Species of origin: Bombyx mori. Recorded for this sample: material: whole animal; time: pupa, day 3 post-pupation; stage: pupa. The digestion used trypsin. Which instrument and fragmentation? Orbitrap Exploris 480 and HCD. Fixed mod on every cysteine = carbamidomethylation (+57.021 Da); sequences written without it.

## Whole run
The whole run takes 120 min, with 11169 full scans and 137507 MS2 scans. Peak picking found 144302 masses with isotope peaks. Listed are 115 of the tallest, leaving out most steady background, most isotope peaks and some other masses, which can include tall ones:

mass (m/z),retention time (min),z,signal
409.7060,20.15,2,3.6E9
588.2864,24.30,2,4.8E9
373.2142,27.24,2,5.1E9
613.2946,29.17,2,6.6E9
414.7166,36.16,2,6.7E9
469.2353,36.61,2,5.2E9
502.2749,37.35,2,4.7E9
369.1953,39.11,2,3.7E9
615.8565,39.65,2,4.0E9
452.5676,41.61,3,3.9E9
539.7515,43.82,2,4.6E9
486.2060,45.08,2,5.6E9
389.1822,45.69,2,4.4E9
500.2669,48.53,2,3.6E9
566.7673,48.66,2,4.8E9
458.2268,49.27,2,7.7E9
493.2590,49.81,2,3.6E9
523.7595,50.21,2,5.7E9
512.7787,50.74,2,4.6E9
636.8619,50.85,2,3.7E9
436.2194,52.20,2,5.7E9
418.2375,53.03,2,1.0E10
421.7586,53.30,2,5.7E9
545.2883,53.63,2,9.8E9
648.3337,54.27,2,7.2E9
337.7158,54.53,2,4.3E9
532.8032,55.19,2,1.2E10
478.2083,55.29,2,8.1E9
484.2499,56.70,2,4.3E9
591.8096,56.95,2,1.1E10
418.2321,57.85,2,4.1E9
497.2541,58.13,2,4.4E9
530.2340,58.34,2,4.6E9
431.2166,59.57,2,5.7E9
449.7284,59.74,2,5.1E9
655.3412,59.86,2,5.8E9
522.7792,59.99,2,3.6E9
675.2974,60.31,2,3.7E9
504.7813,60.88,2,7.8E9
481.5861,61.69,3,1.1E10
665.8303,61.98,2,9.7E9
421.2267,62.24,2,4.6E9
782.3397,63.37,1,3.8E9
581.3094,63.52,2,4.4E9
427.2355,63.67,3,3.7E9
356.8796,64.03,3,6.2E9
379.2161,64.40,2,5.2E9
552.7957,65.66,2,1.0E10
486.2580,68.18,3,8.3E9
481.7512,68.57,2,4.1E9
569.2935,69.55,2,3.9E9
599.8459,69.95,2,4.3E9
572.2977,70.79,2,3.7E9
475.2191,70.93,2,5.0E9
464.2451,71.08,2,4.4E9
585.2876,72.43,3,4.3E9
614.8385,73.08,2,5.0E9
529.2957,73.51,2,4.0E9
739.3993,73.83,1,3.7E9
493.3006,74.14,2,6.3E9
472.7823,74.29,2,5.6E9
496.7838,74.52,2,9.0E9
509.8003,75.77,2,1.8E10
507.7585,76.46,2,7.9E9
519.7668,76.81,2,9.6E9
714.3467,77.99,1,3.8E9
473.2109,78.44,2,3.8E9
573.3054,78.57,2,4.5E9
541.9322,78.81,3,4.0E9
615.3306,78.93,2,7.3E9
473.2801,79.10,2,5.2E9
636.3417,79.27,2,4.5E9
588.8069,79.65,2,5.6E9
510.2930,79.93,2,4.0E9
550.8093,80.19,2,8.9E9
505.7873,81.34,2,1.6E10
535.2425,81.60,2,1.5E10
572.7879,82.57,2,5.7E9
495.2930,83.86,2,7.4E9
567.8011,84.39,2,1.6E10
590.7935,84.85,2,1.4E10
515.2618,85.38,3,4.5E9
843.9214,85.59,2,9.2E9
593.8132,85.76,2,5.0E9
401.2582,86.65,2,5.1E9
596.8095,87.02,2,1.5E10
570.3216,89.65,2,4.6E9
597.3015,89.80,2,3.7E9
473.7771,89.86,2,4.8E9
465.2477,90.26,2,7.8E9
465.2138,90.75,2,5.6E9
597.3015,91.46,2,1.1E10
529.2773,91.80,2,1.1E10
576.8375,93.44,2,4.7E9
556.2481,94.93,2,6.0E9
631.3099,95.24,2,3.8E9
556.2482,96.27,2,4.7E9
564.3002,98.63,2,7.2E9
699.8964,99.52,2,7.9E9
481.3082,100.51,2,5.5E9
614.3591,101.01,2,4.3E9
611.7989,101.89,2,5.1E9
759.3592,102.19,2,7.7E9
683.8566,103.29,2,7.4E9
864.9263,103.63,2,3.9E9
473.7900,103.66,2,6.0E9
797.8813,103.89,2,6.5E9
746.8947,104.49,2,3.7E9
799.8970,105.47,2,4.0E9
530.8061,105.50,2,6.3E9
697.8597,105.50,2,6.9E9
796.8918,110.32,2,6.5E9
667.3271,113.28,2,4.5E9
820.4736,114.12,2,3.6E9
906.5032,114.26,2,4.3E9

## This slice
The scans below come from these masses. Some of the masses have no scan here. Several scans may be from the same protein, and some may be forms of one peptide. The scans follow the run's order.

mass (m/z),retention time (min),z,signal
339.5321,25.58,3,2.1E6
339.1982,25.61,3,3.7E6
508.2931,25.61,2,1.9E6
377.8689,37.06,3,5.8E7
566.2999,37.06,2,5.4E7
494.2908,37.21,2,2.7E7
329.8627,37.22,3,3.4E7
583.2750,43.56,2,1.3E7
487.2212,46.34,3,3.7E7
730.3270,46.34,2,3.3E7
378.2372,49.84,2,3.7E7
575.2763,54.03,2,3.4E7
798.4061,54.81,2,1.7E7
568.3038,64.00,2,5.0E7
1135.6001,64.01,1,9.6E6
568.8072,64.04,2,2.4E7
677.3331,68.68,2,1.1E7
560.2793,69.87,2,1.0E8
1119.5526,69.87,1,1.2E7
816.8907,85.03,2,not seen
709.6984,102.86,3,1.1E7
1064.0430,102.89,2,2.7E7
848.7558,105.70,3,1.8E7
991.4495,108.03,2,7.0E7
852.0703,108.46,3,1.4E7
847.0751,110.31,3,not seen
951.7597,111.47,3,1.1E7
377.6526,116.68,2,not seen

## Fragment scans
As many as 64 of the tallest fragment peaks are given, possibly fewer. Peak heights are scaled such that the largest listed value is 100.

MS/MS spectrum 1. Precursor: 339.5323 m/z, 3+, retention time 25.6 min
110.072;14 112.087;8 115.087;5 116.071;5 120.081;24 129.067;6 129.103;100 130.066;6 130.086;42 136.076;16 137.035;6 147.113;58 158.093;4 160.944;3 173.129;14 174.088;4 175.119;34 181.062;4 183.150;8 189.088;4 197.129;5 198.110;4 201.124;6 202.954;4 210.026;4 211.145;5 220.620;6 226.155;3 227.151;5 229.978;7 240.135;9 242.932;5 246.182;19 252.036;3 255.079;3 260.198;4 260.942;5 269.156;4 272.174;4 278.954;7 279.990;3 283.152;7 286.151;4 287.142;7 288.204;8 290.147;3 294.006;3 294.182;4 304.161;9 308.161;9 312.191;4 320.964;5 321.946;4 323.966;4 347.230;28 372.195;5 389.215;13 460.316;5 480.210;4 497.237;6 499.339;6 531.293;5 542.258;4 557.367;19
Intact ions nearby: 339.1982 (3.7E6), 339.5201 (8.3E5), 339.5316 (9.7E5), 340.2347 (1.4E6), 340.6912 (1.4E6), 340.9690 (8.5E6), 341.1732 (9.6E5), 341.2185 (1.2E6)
Ions assigned:
* 147.113 = y1 +K
* 246.182 = y2 +V
* 347.230 = y3 +T
* 460.316 = y4 +I
* 557.367 = y5 +P
* 272.174 = y7+++ +EK
* 129.103 = y1-H2O
* 130.086 = y1-NH3
* 174.088 = a2
* 294.182 = int. PIT-H2O
* 312.191 = int. PIT
Interpretation: NSEKPITVK via the M+1 peak - 99%
Source protein: Methanethiol oxidase (A0A8R2R1E9)

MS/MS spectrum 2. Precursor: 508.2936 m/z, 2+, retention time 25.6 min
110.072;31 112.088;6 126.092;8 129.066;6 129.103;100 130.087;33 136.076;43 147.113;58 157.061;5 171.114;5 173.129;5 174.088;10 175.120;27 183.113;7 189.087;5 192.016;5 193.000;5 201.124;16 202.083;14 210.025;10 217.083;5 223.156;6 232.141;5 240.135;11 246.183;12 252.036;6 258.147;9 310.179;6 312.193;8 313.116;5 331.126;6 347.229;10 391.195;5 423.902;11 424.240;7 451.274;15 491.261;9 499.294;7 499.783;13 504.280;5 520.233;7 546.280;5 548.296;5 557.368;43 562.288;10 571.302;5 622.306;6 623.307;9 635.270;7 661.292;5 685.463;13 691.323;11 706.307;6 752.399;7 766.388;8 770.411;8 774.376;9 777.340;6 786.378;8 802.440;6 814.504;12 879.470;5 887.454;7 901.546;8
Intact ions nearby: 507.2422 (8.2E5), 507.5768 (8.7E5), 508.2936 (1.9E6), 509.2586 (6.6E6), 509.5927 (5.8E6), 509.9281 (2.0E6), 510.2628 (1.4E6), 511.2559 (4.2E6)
Ions assigned:
* 147.113 = y1 +K
* 246.183 = y2 +V
* 347.229 = y3 +T
* 557.368 = y5 +PI
* 685.463 = y6 +K
* 814.504 = y7 +E
* 901.546 = y8 +S
* 451.274 = y8++
* 202.083 = b2 +NS
* 331.126 = b3 +E
* 770.411 = b7
* 129.103 = y1-H2O
* 130.087 = y1-NH3
* 313.116 = b3-H2O
* 752.399 = b7-H2O
* 174.088 = a2
* 499.294 = precursor-H2O++
* 499.783 = precursor-NH3++
* 312.193 = int. PIT
Interpretation: NSEKPITVK - 99%
Source protein: Methanethiol oxidase (A0A8R2R1E9)

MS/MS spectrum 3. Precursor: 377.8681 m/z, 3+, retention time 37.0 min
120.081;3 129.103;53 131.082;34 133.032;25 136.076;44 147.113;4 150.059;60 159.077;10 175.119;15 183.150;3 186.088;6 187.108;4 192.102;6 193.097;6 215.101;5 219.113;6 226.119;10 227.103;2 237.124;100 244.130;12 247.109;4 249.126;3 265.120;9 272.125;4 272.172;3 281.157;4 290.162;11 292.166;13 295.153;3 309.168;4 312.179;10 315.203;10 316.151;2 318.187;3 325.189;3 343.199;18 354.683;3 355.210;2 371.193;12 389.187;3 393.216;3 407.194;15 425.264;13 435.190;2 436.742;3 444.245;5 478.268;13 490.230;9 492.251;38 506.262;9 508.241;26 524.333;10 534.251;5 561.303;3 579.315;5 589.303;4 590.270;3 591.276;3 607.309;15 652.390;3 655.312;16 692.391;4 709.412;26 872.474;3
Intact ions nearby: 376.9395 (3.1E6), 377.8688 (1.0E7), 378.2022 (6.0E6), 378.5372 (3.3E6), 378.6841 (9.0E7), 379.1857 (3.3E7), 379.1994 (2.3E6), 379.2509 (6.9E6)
Ions assigned:
* 175.119 = y1 +R
* 312.179 = y2 +H
* 425.264 = y3 +I
* 524.333 = y4 +V
* 652.390 = y5 +Q
* 709.412 = y6 +G
* 355.210 = y6++
* 872.474 = y7 +Y
* 436.742 = y7++
* 159.077 = b2 +SA
* 295.153 = y2-NH3
* 318.187 = y5-NH3++
* 692.391 = y6-NH3
* 131.082 = a2
* 136.076 = immonium Y
Interpretation: SATYGQVIHR - 99%
Source protein: Methanethiol oxidase (A0A8R2R1E9)

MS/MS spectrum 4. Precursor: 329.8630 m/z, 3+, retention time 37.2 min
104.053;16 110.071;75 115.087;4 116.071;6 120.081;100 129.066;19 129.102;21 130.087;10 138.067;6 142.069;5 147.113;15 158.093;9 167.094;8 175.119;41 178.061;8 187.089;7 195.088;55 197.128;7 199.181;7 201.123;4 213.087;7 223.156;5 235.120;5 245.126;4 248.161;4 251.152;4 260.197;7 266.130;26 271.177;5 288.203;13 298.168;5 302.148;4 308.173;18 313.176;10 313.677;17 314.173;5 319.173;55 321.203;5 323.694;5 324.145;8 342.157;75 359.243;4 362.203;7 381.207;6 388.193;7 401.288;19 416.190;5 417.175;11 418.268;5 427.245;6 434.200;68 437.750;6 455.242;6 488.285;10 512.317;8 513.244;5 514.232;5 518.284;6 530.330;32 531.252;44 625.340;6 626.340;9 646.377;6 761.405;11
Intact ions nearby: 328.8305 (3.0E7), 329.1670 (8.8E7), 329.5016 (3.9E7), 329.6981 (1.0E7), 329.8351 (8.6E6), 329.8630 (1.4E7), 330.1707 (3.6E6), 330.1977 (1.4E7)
Ions assigned:
* 147.113 = y1 +K
* 260.197 = y2 +L
* 518.284 = y4 +EE
* 646.377 = y5 +K
* 323.694 = y5++
* 761.405 = y6 +D
* 381.207 = y6++
* 437.750 = y7++ +L
* 129.102 = y1-H2O
* 130.087 = y1-NH3
* 199.181 = a2
Interpretation: ILDKEELK - 90%
Source protein: Methanethiol oxidase (A0A8R2R1E9)

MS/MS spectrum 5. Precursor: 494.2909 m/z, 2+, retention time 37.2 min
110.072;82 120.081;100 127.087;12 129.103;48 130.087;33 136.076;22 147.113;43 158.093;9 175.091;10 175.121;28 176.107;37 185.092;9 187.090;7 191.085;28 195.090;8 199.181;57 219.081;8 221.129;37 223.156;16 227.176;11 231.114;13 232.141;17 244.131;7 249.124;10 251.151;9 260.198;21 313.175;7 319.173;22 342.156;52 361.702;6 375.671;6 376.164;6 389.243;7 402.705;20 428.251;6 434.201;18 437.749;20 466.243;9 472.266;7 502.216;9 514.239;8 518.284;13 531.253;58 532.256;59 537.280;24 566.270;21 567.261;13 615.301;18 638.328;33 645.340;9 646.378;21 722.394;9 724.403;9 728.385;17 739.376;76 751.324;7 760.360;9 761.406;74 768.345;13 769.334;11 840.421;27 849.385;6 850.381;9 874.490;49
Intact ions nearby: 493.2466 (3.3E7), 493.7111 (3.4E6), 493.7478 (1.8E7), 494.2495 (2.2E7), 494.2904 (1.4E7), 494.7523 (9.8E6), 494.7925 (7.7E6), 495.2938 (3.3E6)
The same neutral mass as scan 4, in a different charge state and at about the same time. Shared peaks include scan 4's y1, y2, y4, y5, y6 and y7++.
Ions assigned:
* 147.113 = y1 +K
* 260.198 = y2 +L
* 389.243 = y3 +E
* 518.284 = y4 +E
* 646.378 = y5 +K
* 761.406 = y6 +D
* 874.490 = y7 +L
* 437.749 = y7++
* 227.176 = b2 +IL
* 728.385 = b6
* 129.103 = y1-H2O
* 130.087 = y1-NH3
* 199.181 = a2
* 502.216 = int. DKEE
Interpretation: ILDKEELK - 99%
Source protein: Methanethiol oxidase (A0A8R2R1E9)

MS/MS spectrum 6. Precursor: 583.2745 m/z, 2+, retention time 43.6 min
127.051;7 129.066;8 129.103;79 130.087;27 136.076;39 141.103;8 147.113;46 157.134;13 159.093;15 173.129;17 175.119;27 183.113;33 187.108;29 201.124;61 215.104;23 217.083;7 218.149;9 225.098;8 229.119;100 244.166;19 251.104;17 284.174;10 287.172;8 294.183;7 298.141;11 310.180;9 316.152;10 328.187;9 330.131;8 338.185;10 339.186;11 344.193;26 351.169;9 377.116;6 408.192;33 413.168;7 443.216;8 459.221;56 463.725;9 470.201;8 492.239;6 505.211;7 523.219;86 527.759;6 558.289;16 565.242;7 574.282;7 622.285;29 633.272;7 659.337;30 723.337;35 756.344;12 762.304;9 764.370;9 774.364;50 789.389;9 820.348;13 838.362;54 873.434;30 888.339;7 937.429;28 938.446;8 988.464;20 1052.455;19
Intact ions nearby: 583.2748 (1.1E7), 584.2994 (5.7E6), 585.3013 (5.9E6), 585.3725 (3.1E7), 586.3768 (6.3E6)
Ions assigned:
* 147.113 = y1 +K
* 351.169 = y3 +GM(+15.99)
* 408.192 = y4 +G
* 523.219 = y5 +N(+0.98)
* 622.285 = y6 +V
* 723.337 = y7 +T
* 838.362 = y8 +D
* 937.429 = y9 +V
* 1052.455 = y10 +D
* 229.119 = b2 +LD
* 328.187 = b3 +V
* 443.216 = b4 +D
* 129.103 = y1-H2O
* 130.087 = y1-NH3
* 287.172 = y3-CH4SO
* 344.193 = y4-CH4SO
* 459.221 = y5-CH4SO
* 558.289 = y6-CH4SO
* 659.337 = y7-CH4SO
* 774.364 = y8-CH4SO
* 820.348 = y8-H2O
* 873.434 = y9-CH4SO
* 988.464 = y10-CH4SO
* 310.180 = b3-H2O
* 201.124 = a2
* 187.108 = int. DV-CO
* 215.104 = int. DV
* 217.083 = int. DT
* 298.141 = int. VDT-H2O
* 316.152 = int. VDT
* 330.131 = int. DVD
* 377.116 = int. N(+0.98)GGM(+15.99)
Interpretation: LDVDTVN(+0.98)GGM(+15.99)K - 99%
Source protein: Methanethiol oxidase (A0A8R2R1E9)

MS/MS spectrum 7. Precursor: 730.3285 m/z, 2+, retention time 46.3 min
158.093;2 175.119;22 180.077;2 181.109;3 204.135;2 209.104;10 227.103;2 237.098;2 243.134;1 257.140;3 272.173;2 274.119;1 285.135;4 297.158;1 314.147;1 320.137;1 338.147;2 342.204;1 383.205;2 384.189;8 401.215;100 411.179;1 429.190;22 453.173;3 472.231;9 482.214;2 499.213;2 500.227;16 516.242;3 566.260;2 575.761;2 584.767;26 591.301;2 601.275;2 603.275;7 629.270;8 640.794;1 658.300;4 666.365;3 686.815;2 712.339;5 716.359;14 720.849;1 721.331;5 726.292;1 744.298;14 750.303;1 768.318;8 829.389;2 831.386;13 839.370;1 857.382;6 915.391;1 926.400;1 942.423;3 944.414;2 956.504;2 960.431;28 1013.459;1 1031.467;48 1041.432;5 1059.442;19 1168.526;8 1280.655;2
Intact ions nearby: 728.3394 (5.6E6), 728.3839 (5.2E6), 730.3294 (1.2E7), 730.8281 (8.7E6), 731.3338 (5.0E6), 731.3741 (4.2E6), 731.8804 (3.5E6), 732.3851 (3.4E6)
Ions assigned:
* 175.119 = y1 +R
* 401.215 = y3 +PE
* 516.242 = y4 +D
* 603.275 = y5 +S
* 716.359 = y6 +I
* 831.386 = y7 +D
* 960.431 = y8 +E
* 1031.467 = y9 +A
* 1168.526 = y10 +H
* 584.767 = y10++
* 658.300 = y11++ +F
* 686.815 = y12++ +G
* 429.190 = b4
* 500.227 = b5 +A
* 629.270 = b6 +E
* 744.298 = b7 +D
* 857.382 = b8 +I
* 944.414 = b9 +S
* 1059.442 = b10 +D
* 158.093 = y1-NH3
* 383.205 = y3-H2O
* 384.189 = y3-NH3
* 499.213 = y4-NH3
* 942.423 = y8-H2O
* 1013.459 = y9-H2O
* 575.761 = y10-H2O++
* 274.119 = b3-H2O
* 411.179 = b4-H2O
* 482.214 = b5-H2O
* 726.292 = b7-H2O
* 839.370 = b8-H2O
* 926.400 = b9-H2O
* 1041.432 = b10-H2O
* 472.231 = a5
* 601.275 = a6
* 829.389 = a8
* 181.109 = int. HA-CO
* 209.104 = int. HA
* 227.103 = int. PE
* 257.140 = int. FH-CO
* 285.135 = int. FH
* 320.137 = int. HAE-H2O
* 338.147 = int. HAE
* 453.173 = int. HAED
Interpretation: SGFHAEDISDPER - 99%
Source protein: Methanethiol oxidase (A0A8R2R1E9)

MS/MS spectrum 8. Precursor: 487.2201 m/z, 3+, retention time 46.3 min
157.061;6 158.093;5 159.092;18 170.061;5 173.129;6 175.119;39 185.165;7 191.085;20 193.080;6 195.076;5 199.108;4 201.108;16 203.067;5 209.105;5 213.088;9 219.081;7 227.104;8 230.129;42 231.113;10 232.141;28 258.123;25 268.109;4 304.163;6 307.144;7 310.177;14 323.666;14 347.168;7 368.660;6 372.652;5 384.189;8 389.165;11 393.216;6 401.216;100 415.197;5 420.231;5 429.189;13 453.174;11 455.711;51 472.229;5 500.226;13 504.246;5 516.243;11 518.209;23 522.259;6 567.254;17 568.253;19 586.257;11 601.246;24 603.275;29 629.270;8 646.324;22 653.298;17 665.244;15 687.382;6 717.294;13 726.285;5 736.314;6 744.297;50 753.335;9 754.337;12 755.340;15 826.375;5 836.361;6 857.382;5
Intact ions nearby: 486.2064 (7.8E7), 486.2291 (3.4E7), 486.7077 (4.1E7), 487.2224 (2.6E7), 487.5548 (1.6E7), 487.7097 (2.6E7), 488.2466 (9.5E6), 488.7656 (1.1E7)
The same neutral mass as scan 7, at another charge and at about the same time. Shared peaks include scan 7's b5, b6, b7, b8, y1, y3, y4 and y5.
Ions assigned:
* 175.119 = y1 +R
* 304.163 = y2 +E
* 401.216 = y3 +P
* 516.243 = y4 +D
* 603.275 = y5 +S
* 429.189 = b4
* 500.226 = b5 +A
* 629.270 = b6 +E
* 744.297 = b7 +D
* 372.652 = b7++
* 857.382 = b8 +I
* 158.093 = y1-NH3
* 384.189 = y3-NH3
* 726.285 = b7-H2O
* 472.229 = a5
* 453.174 = int. HAED
Interpretation: SGFHAEDISDPER - 99%
Source protein: Methanethiol oxidase (A0A8R2R1E9)

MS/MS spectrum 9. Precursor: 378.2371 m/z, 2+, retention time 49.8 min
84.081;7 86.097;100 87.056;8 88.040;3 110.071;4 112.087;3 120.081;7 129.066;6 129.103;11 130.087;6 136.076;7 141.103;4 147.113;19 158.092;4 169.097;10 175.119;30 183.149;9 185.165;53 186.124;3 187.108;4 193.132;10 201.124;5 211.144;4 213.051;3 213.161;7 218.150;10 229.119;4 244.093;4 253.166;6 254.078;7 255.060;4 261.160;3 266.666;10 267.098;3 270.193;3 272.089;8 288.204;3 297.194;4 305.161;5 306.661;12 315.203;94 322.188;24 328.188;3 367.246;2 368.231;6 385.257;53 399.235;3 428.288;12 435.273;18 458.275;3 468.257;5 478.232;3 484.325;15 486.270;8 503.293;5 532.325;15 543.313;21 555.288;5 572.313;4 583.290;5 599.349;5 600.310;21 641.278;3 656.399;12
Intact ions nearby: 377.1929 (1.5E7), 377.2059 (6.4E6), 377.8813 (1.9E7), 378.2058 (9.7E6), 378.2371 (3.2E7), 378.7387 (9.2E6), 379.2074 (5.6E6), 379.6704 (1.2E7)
Ions assigned:
* 147.113 = y1 +K
* 218.150 = y2 +A
* 315.203 = y3 +P
* 428.288 = y4 +I
* 543.313 = y5 +D
* 656.399 = y6 +I
* 213.161 = b2 +VI
* 328.188 = b3 +D
* 129.103 = y1-H2O
* 130.087 = y1-NH3
* 201.124 = y2-NH3
* 297.194 = y3-H2O
* 185.165 = a2
* 141.103 = int. PA-CO
* 169.097 = int. PA
* 183.149 = int. IP-CO
* 211.144 = int. IP
* 229.119 = int. ID
* 84.081 = immonium K-NH3
* 86.097 = immonium L/I
* 88.040 = immonium D
Interpretation: VIDIPAK - 95%
Source protein: Methanethiol oxidase (A0A8R2R1E9)

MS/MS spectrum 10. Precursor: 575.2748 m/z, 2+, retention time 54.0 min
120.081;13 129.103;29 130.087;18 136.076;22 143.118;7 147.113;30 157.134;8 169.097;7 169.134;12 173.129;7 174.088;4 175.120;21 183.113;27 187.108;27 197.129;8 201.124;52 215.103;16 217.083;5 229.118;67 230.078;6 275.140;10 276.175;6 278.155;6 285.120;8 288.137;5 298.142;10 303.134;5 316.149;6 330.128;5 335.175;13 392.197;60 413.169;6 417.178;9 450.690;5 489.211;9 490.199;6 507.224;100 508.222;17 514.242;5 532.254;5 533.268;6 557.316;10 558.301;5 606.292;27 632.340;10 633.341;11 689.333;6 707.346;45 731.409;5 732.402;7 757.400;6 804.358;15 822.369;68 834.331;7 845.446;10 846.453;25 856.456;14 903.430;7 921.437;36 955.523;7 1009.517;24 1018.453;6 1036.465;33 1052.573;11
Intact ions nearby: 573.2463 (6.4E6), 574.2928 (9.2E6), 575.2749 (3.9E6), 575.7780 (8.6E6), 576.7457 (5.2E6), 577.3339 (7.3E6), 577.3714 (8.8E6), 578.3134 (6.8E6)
Compared with scan 6, this peptide measures about 16.00 Da lighter. Shared peaks include that scan's b2 and y1. Shifted by that mass: scan 6's y3 to 335.175, y4 to 392.197, y5 to 507.224, y6 to 606.292, y7 to 707.346.
Ions assigned:
* 147.113 = y1 +K
* 278.155 = y2 +M
* 335.175 = y3 +G
* 392.197 = y4 +G
* 507.224 = y5 +N(+0.98)
* 606.292 = y6 +V
* 707.346 = y7 +T
* 822.369 = y8 +D
* 921.437 = y9 +V
* 1036.465 = y10 +D
* 229.118 = b2 +LD
* 129.103 = y1-H2O
* 130.087 = y1-NH3
* 490.199 = y5-NH3
* 689.333 = y7-H2O
* 804.358 = y8-H2O
* 903.430 = y9-H2O
* 1018.453 = y10-H2O
* 201.124 = a2
* 187.108 = int. DV-CO
* 215.103 = int. DV
* 217.083 = int. DT
* 230.078 = int. N(+0.98)GG
* 298.142 = int. VDT-H2O
* 316.149 = int. VDT
* 330.128 = int. DVD
Interpretation: LDVDTVN(+0.98)GGMK - 99%
Source protein: Methanethiol oxidase (A0A8R2R1E9)

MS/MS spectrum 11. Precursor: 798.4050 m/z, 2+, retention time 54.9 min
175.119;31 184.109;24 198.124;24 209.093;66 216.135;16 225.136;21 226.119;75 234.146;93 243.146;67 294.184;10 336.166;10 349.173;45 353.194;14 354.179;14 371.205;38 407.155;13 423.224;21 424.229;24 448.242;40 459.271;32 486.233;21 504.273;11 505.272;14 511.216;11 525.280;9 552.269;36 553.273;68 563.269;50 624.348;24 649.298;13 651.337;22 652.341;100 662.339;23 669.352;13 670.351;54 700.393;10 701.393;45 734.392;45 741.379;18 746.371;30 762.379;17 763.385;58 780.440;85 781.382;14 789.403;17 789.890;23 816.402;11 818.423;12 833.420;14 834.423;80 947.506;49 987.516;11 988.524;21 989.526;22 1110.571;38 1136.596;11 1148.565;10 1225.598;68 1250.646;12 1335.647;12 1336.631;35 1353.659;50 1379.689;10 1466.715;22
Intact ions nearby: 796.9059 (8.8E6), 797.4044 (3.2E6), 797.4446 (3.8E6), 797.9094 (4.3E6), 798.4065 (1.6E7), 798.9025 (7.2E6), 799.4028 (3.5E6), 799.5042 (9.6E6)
Ions assigned:
* 234.146 = y2 +SK
* 349.173 = y3 +D
* 448.242 = y4 +V
* 563.269 = y5 +D
* 662.339 = y6 +V
* 763.385 = y7 +T
* 834.423 = y8 +A
* 947.506 = y9 +L
* 1110.571 = y10 +Y
* 1225.598 = y11 +D
* 1353.659 = y12 +Q
* 741.379 = y13++ +K
* 243.146 = b2 +NK
* 371.205 = b3 +Q
* 486.233 = b4 +D
* 649.298 = b5 +Y
* 762.379 = b6 +L
* 833.420 = b7 +A
* 1148.565 = b10 +TVD
* 216.135 = y2-H2O
* 1335.647 = y12-H2O
* 1336.631 = y12-NH3
* 225.136 = b2-H2O
* 226.119 = b2-NH3
* 353.194 = b3-H2O
* 354.179 = b3-NH3
* 789.403 = precursor-H2O++
* 789.890 = precursor-NH3++
* 407.155 = int. QDY
Interpretation: NKQDYLATVDVDSK - 90%
Source protein: Methanethiol oxidase (A0A8R2R1E9)

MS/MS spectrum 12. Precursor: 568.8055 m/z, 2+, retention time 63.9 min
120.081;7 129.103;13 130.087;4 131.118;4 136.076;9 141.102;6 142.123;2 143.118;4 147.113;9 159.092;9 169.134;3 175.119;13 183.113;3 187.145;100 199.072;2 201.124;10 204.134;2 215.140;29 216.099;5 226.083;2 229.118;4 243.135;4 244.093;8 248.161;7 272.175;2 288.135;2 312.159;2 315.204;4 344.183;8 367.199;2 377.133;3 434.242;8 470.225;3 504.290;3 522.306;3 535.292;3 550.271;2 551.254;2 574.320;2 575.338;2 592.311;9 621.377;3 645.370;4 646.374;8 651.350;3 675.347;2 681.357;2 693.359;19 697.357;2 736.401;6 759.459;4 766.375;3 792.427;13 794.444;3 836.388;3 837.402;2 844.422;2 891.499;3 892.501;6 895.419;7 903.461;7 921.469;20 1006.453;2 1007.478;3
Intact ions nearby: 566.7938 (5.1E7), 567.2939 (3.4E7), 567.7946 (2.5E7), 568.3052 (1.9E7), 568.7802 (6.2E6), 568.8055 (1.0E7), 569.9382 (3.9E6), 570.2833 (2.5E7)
Ions assigned:
* 147.113 = y1 +K
* 248.161 = y2 +T
* 434.242 = y3 +W
* 535.292 = y4 +T
* 592.311 = y5 +G
* 693.359 = y6 +T
* 792.427 = y7 +V
* 921.469 = y8 +E
* 215.140 = b2 +TL
* 344.183 = b3 +E
* 129.103 = y1-H2O
* 130.087 = y1-NH3
* 675.347 = y6-H2O
* 903.461 = y8-H2O
* 187.145 = a2
* 183.113 = int. VT-H2O
* 201.124 = int. VT
* 229.118 = int. EV
* 243.135 = int. LE
* 288.135 = int. TW
* 159.092 = immonium W
Interpretation: TLEVTGTWTK via the M+1 peak - 99%
Source protein: Methanethiol oxidase (A0A8R2R1E9)

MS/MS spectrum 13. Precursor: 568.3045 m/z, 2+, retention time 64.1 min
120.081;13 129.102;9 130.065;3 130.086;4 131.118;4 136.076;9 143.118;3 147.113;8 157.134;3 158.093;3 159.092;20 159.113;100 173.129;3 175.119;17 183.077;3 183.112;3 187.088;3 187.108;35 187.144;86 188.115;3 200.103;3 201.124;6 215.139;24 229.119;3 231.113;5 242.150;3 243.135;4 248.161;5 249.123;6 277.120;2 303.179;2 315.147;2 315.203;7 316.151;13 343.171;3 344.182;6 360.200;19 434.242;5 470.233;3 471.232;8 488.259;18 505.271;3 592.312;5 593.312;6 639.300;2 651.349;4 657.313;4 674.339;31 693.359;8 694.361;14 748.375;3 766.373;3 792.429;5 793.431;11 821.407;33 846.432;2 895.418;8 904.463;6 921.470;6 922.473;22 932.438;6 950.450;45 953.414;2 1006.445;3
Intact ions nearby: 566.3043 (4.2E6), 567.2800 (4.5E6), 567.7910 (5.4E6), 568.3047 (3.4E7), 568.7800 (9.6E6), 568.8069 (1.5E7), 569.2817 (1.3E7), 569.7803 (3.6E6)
Ions assigned:
* 147.113 = y1 +K
* 248.161 = y2 +T
* 434.242 = y3 +W
* 592.312 = y5 +GT
* 693.359 = y6 +T
* 792.429 = y7 +V
* 921.470 = y8 +E
* 215.139 = b2 +TL
* 344.182 = b3 +E
* 129.102 = y1-H2O
* 130.086 = y1-NH3
* 187.144 = a2
* 159.092 = immonium W
Interpretation: TLEVTGTWTK - 99%
Source protein: Methanethiol oxidase (A0A8R2R1E9)
Probably co-isolated: SVEFWQGQR, 2+, precursor 568.78. Ions: y1 175.119, b2 187.108, y2 303.179, b3 316.151, y3 360.200, y4 488.259, y5 674.339, y6 821.407, y7 950.450

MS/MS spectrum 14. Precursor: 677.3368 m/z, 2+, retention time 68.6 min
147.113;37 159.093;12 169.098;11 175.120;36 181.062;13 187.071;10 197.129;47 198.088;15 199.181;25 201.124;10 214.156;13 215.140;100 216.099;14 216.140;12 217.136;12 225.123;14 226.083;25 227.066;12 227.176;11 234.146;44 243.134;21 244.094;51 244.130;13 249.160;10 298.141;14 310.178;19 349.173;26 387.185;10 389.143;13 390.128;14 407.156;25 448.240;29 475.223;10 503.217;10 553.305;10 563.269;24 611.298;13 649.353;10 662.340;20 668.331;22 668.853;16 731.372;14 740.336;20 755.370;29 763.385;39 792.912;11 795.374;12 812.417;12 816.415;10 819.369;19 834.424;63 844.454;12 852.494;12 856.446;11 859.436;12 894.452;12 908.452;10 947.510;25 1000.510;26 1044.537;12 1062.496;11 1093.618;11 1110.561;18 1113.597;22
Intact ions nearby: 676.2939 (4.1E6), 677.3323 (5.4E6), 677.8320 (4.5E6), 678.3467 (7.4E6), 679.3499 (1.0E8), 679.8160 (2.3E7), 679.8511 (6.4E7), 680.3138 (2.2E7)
Relative to scan 11, this peptide measures about 242.14 Da lighter. The peaks in common include that scan's y3, y4, y5, y6, y7, y8, y9 and y10. Moved by the same mass: scan 11's b4 to 244.094 (b2 here), b5 to 407.156 (b3 here).
Ions assigned:
* 147.113 = y1 +K
* 234.146 = y2 +S
* 349.173 = y3 +D
* 448.240 = y4 +V
* 563.269 = y5 +D
* 662.340 = y6 +V
* 763.385 = y7 +T
* 834.424 = y8 +A
* 947.510 = y9 +L
* 1110.561 = y10 +Y
* 244.094 = b2 +QD
* 407.156 = b3 +Y
* 816.415 = y8-H2O
* 226.083 = b2-H2O
* 227.066 = b2-NH3
* 389.143 = b3-H2O
* 390.128 = b3-NH3
* 503.217 = b4-NH3
* 216.099 = a2
* 668.331 = precursor-H2O++
* 201.124 = int. TV
* 387.185 = int. ATVD
Interpretation: QDYLATVDVDSK - 90%
Source protein: Methanethiol oxidase (A0A8R2R1E9)

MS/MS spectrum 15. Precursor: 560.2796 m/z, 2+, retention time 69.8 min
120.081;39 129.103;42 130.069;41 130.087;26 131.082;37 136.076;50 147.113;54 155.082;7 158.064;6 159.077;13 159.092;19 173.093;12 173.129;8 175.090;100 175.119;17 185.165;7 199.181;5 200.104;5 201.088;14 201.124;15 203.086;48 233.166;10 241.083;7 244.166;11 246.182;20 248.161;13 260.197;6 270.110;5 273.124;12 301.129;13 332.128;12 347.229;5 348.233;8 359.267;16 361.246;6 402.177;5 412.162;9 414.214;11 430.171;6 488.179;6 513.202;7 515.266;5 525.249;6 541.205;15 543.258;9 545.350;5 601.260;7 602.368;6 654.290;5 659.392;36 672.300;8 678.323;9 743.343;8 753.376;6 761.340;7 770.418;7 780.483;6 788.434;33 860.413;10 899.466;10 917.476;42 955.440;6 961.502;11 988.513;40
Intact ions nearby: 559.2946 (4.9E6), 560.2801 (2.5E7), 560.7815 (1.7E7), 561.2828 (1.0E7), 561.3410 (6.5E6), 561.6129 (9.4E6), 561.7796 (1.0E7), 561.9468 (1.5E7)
Ions assigned:
* 147.113 = y1 +K
* 246.182 = y2 +V
* 359.267 = y3 +L
* 545.350 = y4 +W
* 602.368 = y5 +G
* 659.392 = y6 +G
* 788.434 = y7 +E
* 917.476 = y8 +E
* 988.513 = y9 +A
* 203.086 = b2 +MA
* 332.128 = b3 +E
* 129.103 = y1-H2O
* 130.087 = y1-NH3
* 770.418 = y7-H2O
* 899.466 = y8-H2O
* 955.440 = b9-H2O
* 175.090 = a2
* 173.093 = int. AE-CO
* 201.088 = int. AE
* 301.129 = int. GGW
* 414.214 = int. GGWL
* 430.171 = int. EGGW
* 159.092 = immonium W
Interpretation: MAEEGGWLVK - 99%
Source protein: Methanethiol oxidase (A0A8R2R1E9)

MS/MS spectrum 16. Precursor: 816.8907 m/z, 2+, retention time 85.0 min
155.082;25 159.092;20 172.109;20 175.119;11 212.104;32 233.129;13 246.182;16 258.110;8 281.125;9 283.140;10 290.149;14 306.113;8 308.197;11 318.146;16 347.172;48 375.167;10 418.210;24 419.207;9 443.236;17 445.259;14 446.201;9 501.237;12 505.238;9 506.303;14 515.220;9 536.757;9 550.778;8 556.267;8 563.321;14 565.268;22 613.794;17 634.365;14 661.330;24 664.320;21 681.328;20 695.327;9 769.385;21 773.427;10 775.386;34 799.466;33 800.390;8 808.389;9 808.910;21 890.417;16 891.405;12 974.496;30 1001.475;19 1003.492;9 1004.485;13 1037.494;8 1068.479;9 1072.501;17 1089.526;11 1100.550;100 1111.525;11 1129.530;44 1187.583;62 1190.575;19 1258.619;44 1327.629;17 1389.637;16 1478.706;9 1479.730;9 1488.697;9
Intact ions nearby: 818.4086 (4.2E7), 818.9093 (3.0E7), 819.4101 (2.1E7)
Ions assigned:
* 175.119 = y1 +R
* 443.236 = y4 +NGP
* 775.386 = y7 +AFN
* 890.417 = y8 +D
* 1003.492 = y9 +L
* 1100.550 = y10 +P
* 550.778 = y10++
* 1187.583 = y11 +S
* 1258.619 = y12 +A
* 1478.706 = y14 +GY
* 155.082 = b2 +GP
* 212.104 = b3 +G
* 375.167 = b4 +Y
* 446.201 = b5 +A
* 347.172 = a4
* 418.210 = a5
* 318.146 = int. PGY
Interpretation: GPGYASPLDAFNNGPR - 99%
Source protein: Methanethiol oxidase (A0A8R2R1E9)

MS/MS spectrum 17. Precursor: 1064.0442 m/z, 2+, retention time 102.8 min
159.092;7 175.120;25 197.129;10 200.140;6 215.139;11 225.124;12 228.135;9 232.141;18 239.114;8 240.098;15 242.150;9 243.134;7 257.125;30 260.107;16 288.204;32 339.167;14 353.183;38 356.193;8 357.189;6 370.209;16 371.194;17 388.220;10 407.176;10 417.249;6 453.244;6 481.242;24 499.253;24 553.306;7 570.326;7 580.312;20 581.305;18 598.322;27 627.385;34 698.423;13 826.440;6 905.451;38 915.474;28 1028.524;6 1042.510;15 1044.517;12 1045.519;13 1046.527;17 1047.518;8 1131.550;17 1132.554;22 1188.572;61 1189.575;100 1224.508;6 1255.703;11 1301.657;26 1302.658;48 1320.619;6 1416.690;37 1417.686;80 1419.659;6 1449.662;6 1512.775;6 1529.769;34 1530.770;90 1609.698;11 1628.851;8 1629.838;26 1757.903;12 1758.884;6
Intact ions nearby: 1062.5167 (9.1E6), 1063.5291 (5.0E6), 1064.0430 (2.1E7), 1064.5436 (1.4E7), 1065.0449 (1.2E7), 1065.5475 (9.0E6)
Ions assigned:
* 175.120 = y1 +R
* 288.204 = y2 +I
* 417.249 = y3 +E
* 627.385 = y5 +PL
* 698.423 = y6 +A
* 915.474 = y8 +GC
* 1044.517 = y9 +E
* 1131.550 = y10 +S
* 1188.572 = y11 +G
* 1301.657 = y12 +L
* 1416.690 = y13 +D
* 1529.769 = y14 +I
* 1628.851 = y15 +V
* 243.134 = b2 +EL
* 371.194 = b3 +Q
* 499.253 = b4 +Q
* 598.322 = b5 +V
* 826.440 = b7 +ID
* 225.124 = b2-H2O
* 353.183 = b3-H2O
* 481.242 = b4-H2O
* 580.312 = b5-H2O
* 215.139 = a2
* 570.326 = a5
* 200.140 = int. QV-CO
* 228.135 = int. QV
* 242.150 = int. LQ
* 257.125 = int. QQ
* 356.193 = int. QQV
* 370.209 = int. LQQ
* 1045.519 = y9 iso1
* 1046.527 = y9 iso2
* 1132.554 = y10 iso1
Interpretation: ELQQVIDLGSEGCAPLEIR - 99%
Source protein: Methanethiol oxidase (A0A8R2R1E9)

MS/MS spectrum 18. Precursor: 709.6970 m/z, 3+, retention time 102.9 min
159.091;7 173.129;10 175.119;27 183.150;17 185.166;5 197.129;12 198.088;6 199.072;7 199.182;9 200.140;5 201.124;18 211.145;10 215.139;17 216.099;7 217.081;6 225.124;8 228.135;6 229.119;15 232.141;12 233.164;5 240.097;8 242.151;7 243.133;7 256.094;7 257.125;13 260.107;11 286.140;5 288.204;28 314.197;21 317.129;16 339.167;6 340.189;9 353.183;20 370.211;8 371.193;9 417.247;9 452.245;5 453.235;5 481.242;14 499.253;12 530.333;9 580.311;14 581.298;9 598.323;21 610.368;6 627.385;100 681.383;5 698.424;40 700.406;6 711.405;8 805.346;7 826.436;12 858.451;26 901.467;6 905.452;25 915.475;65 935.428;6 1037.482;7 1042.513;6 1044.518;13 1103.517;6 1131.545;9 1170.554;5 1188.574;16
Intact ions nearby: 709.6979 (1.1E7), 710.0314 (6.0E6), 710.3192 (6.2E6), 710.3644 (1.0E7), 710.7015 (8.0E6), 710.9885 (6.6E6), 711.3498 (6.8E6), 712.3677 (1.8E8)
Same neutral mass as scan 17, in a different charge state and at about the same time. Recurring here: that scan's y2, y3, y5, y6, y8, y9, y10 and y11.
Ions assigned:
* 175.119 = y1 +R
* 288.204 = y2 +I
* 417.247 = y3 +E
* 530.333 = y4 +L
* 627.385 = y5 +P
* 314.197 = y5++
* 698.424 = y6 +A
* 858.451 = y7 +C
* 915.475 = y8 +G
* 1044.518 = y9 +E
* 1131.545 = y10 +S
* 1188.574 = y11 +G
* 243.133 = b2 +EL
* 371.193 = b3 +Q
* 499.253 = b4 +Q
* 598.323 = b5 +V
* 711.405 = b6 +I
* 826.436 = b7 +D
* 1170.554 = y11-H2O
* 225.124 = b2-H2O
* 353.183 = b3-H2O
* 481.242 = b4-H2O
* 580.311 = b5-H2O
* 581.298 = b5-NH3
* 215.139 = a2
* 183.150 = int. PL-CO
* 199.072 = int. SE-H2O
* 200.140 = int. QV-CO
* 201.124 = int. ID-CO
* 211.145 = int. PL
* 217.081 = int. SE
* 228.135 = int. QV
* 229.119 = int. ID
* 242.151 = int. LQ
* 257.125 = int. QQ
* 286.140 = int. DLG
* 340.189 = int. PLE
* 370.211 = int. LQQ
Interpretation: ELQQVIDLGSEGCAPLEIR - 99%
Source protein: Methanethiol oxidase (A0A8R2R1E9)

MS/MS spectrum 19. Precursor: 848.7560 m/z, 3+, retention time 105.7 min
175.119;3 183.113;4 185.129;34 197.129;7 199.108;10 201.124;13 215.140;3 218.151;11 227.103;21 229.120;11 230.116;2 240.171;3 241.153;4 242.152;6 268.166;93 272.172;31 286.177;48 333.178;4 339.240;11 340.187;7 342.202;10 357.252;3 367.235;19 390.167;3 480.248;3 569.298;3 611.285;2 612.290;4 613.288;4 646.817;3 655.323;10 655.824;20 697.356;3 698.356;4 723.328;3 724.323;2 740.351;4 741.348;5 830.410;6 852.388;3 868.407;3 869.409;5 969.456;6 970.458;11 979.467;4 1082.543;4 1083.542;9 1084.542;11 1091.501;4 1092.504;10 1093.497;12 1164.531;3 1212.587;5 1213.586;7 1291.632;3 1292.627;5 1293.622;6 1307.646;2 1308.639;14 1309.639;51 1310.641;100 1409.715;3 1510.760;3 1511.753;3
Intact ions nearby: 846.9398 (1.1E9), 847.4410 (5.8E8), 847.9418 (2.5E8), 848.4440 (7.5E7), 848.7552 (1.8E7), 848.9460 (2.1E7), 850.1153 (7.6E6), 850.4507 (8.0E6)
Ions assigned: no assignments
Interpretation: no confident match

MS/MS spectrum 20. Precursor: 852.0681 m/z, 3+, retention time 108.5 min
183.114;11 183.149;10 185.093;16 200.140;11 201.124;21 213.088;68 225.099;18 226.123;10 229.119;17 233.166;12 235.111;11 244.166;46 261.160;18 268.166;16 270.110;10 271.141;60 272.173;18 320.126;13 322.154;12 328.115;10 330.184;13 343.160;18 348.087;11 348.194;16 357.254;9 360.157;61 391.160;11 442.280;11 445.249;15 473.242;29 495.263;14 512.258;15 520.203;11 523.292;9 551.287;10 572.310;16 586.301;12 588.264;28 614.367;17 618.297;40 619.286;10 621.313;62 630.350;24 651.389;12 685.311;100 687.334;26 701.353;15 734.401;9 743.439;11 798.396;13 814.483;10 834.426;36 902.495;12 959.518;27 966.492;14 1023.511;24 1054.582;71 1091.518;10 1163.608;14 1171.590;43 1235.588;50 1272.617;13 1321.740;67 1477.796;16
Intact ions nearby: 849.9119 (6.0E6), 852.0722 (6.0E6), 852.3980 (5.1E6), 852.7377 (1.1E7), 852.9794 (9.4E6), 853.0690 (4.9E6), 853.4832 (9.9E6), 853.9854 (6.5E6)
Ions assigned:
* 322.154 = y2 +M(+15.99)R
* 685.311 = y5 +PHE
* 343.160 = y5++
* 798.396 = y6 +L
* 966.492 = y8 +PA
* 1023.511 = y9 +G
* 512.258 = y9++
* 1235.588 = y11 +PD
* 618.297 = y11++
* 229.119 = b2 +LD
* 588.264 = b5 +PDF
* 701.353 = b6 +L
* 621.313 = y5-CH4SO
* 734.401 = y6-CH4SO
* 1171.590 = y11-CH4SO
* 586.301 = y11-CH4SO++
* 201.124 = a2
* 270.110 = int. PDG
* 320.126 = int. DFG
* 328.115 = int. DPD
* 360.157 = int. PDF
* 391.160 = int. DFGA
* 473.242 = int. PDFL
* 551.287 = int. PDGPAL
* 572.310 = int. PDFLV
* 687.334 = int. PDFLVD
Interpretation: LDPDFLVDFGAEPDGPALPHEM(+15.99)R - 90%
Source protein: Methanethiol oxidase (A0A8R2R1E9)
Probably co-isolated: GVNLPGIPVDLPAVSEK, 2+, precursor 852.98. Ions: b3 271.141, y6 630.350, b7 651.389, y10 1054.582, y13 1321.740

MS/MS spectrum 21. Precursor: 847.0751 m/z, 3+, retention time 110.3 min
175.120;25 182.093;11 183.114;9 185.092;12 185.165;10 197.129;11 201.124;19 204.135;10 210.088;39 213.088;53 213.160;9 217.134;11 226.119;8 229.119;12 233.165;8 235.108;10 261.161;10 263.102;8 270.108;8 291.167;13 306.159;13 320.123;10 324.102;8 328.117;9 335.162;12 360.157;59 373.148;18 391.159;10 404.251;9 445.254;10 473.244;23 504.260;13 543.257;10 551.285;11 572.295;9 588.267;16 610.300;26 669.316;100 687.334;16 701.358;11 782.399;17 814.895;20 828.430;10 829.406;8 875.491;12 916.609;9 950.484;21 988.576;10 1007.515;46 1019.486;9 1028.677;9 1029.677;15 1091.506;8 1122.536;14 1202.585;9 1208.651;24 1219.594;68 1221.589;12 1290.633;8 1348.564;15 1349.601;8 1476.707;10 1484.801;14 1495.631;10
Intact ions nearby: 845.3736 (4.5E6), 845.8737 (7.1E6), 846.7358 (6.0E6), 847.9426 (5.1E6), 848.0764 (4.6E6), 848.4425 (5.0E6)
Ions assigned:
* 175.120 = y1 +R
* 306.159 = y2 +M
* 669.316 = y5 +PHE
* 335.162 = y5++
* 782.399 = y6 +L
* 950.484 = y8 +PA
* 1007.515 = y9 +G
* 504.260 = y9++
* 1122.536 = y10 +D
* 1219.594 = y11 +P
* 610.300 = y11++
* 1476.707 = y14 +GAE
* 229.119 = b2 +LD
* 588.267 = b5 +PDF
* 701.358 = b6 +L
* 201.124 = a2
* 185.092 = int. DP-CO
* 185.165 = int. LV-CO
* 213.088 = int. DP
* 213.160 = int. LV
* 226.119 = int. GPA
* 233.165 = int. FL-CO
* 235.108 = int. DF-CO
* 261.161 = int. FL
* 263.102 = int. DF
* 270.108 = int. PDG
* 320.123 = int. DFG
* 328.117 = int. DPD
* 360.157 = int. PDF
* 473.244 = int. PDFL
* 551.285 = int. PDGPAL
* 687.334 = int. PDFLVD
Interpretation: LDPDFLVDFGAEPDGPALPHEMR via the M+1 peak - 99%
Source protein: Methanethiol oxidase (A0A8R2R1E9)

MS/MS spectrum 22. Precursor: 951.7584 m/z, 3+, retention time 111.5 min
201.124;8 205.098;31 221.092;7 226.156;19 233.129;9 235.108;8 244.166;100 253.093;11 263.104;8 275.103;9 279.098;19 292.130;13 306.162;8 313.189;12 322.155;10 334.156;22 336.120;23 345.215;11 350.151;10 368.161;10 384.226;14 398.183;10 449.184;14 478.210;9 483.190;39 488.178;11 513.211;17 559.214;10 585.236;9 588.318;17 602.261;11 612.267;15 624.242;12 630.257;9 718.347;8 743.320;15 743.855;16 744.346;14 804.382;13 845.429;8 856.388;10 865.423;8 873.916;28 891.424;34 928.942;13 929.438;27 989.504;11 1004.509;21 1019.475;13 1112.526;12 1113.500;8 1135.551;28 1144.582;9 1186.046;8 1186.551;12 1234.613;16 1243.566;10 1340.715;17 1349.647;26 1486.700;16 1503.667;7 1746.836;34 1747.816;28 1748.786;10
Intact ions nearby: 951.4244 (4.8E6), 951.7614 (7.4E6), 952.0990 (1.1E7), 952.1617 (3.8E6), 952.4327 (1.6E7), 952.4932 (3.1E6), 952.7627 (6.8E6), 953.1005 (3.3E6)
Ions assigned:
* 244.166 = y2 +PK
* 345.215 = y3 +T
* 588.318 = y5 +WG
* 891.424 = y8 +SSE
* 1004.509 = y9 +I
* 1135.551 = y10 +M
* 1234.613 = y11 +V
* 1349.647 = y12 +D
* 1486.700 = y13 +H
* 743.855 = y13++
* 1746.836 = y15 +PY
* 873.916 = y15++
* 1019.475 = y17++ +YQ
* 1112.526 = y18++ +W
* 1186.046 = y19++ +F
* 1243.566 = y20++ +D
* 205.098 = b2 +FG
* 368.161 = b3 +Y
* 483.190 = b4 +D
* 630.257 = b5 +F
* 226.156 = y2-H2O
* 384.226 = y4-H2O
* 928.942 = y16-H2O++
* 929.438 = y16-NH3++
* 350.151 = b3-H2O
* 602.261 = a5
* 201.124 = int. IS
* 221.092 = int. GY
* 235.108 = int. DF-CO
* 253.093 = int. HD
* 263.104 = int. DF
* 279.098 = int. YD
* 292.130 = int. YQ
* 306.162 = int. FW-CO
* 334.156 = int. FW
* 336.120 = int. GYD
* 398.183 = int. PYH
* 449.184 = int. DFW
* 478.210 = int. WYQ
* 513.211 = int. PYHD
* 743.320 = int. PYHDVM
* 1186.551 = y19++ iso1
Interpretation: FGYDFWYQPYHDVMISSEWGTPK - 99%
Source protein: Methanethiol oxidase (A0A8R2R1E9)

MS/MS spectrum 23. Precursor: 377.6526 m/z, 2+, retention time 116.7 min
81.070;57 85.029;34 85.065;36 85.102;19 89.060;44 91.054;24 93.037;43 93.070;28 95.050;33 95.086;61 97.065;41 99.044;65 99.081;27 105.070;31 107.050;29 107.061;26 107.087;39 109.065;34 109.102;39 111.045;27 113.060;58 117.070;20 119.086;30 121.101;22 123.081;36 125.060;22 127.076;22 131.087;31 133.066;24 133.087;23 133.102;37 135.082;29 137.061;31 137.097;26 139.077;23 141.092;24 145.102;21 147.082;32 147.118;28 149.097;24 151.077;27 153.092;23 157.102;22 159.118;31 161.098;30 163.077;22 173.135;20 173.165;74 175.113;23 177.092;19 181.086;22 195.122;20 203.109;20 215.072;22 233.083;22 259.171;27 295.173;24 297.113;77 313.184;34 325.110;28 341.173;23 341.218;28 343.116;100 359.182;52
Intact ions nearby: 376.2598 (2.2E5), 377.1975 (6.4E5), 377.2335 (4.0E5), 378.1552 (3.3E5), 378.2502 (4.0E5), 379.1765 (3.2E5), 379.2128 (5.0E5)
Ions assigned: no assignments
Interpretation: no reliable match

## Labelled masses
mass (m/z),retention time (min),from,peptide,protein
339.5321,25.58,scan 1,NSEKPITVK via the M+1 peak,Methanethiol oxidase (A0A8R2R1E9)
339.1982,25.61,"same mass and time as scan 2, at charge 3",NSEKPITVK,Methanethiol oxidase (A0A8R2R1E9)
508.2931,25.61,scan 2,NSEKPITVK,Methanethiol oxidase (A0A8R2R1E9)
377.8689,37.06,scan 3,SATYGQVIHR,Methanethiol oxidase (A0A8R2R1E9)
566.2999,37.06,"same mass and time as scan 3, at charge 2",SATYGQVIHR,Methanethiol oxidase (A0A8R2R1E9)
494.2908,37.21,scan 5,ILDKEELK,Methanethiol oxidase (A0A8R2R1E9)
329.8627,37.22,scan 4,ILDKEELK,Methanethiol oxidase (A0A8R2R1E9)
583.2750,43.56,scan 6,LDVDTVN(+0.98)GGM(+15.99)K,Methanethiol oxidase (A0A8R2R1E9)
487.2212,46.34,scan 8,SGFHAEDISDPER,Methanethiol oxidase (A0A8R2R1E9)
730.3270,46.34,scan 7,SGFHAEDISDPER,Methanethiol oxidase (A0A8R2R1E9)
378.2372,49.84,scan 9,VIDIPAK,Methanethiol oxidase (A0A8R2R1E9)
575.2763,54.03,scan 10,LDVDTVN(+0.98)GGMK,Methanethiol oxidase (A0A8R2R1E9)
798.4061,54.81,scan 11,NKQDYLATVDVDSK,Methanethiol oxidase (A0A8R2R1E9)
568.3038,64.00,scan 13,TLEVTGTWTK,Methanethiol oxidase (A0A8R2R1E9)
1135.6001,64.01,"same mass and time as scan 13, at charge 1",TLEVTGTWTK,Methanethiol oxidase (A0A8R2R1E9)
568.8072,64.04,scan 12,TLEVTGTWTK via the M+1 peak,Methanethiol oxidase (A0A8R2R1E9)
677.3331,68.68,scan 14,QDYLATVDVDSK,Methanethiol oxidase (A0A8R2R1E9)
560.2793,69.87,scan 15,MAEEGGWLVK,Methanethiol oxidase (A0A8R2R1E9)
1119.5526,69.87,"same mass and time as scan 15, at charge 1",MAEEGGWLVK,Methanethiol oxidase (A0A8R2R1E9)
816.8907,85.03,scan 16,GPGYASPLDAFNNGPR,Methanethiol oxidase (A0A8R2R1E9)
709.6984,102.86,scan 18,ELQQVIDLGSEGCAPLEIR,Methanethiol oxidase (A0A8R2R1E9)
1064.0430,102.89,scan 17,ELQQVIDLGSEGCAPLEIR,Methanethiol oxidase (A0A8R2R1E9)
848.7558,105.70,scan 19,not assigned,-
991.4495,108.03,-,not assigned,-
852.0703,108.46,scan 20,LDPDFLVDFGAEPDGPALPHEM(+15.99)R,Methanethiol oxidase (A0A8R2R1E9)
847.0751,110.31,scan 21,LDPDFLVDFGAEPDGPALPHEMR via the M+1 peak,Methanethiol oxidase (A0A8R2R1E9)
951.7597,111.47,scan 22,FGYDFWYQPYHDVMISSEWGTPK,Methanethiol oxidase (A0A8R2R1E9)
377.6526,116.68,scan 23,not assigned,-

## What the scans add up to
- Scans 1, 2, 3, 4, 5, 6, 7, 8, 9, 10, 11, 12, 13, 14, 15, 16, 17, 18, 20, 21 and 22: 14 peptides of Methanethiol oxidase (A0A8R2R1E9). These scans cover residues 14-29, 43-66, 173-182, 189-211, 215-227, 241-259, 295-301, 368-384 and 422-465 of its 480 residues.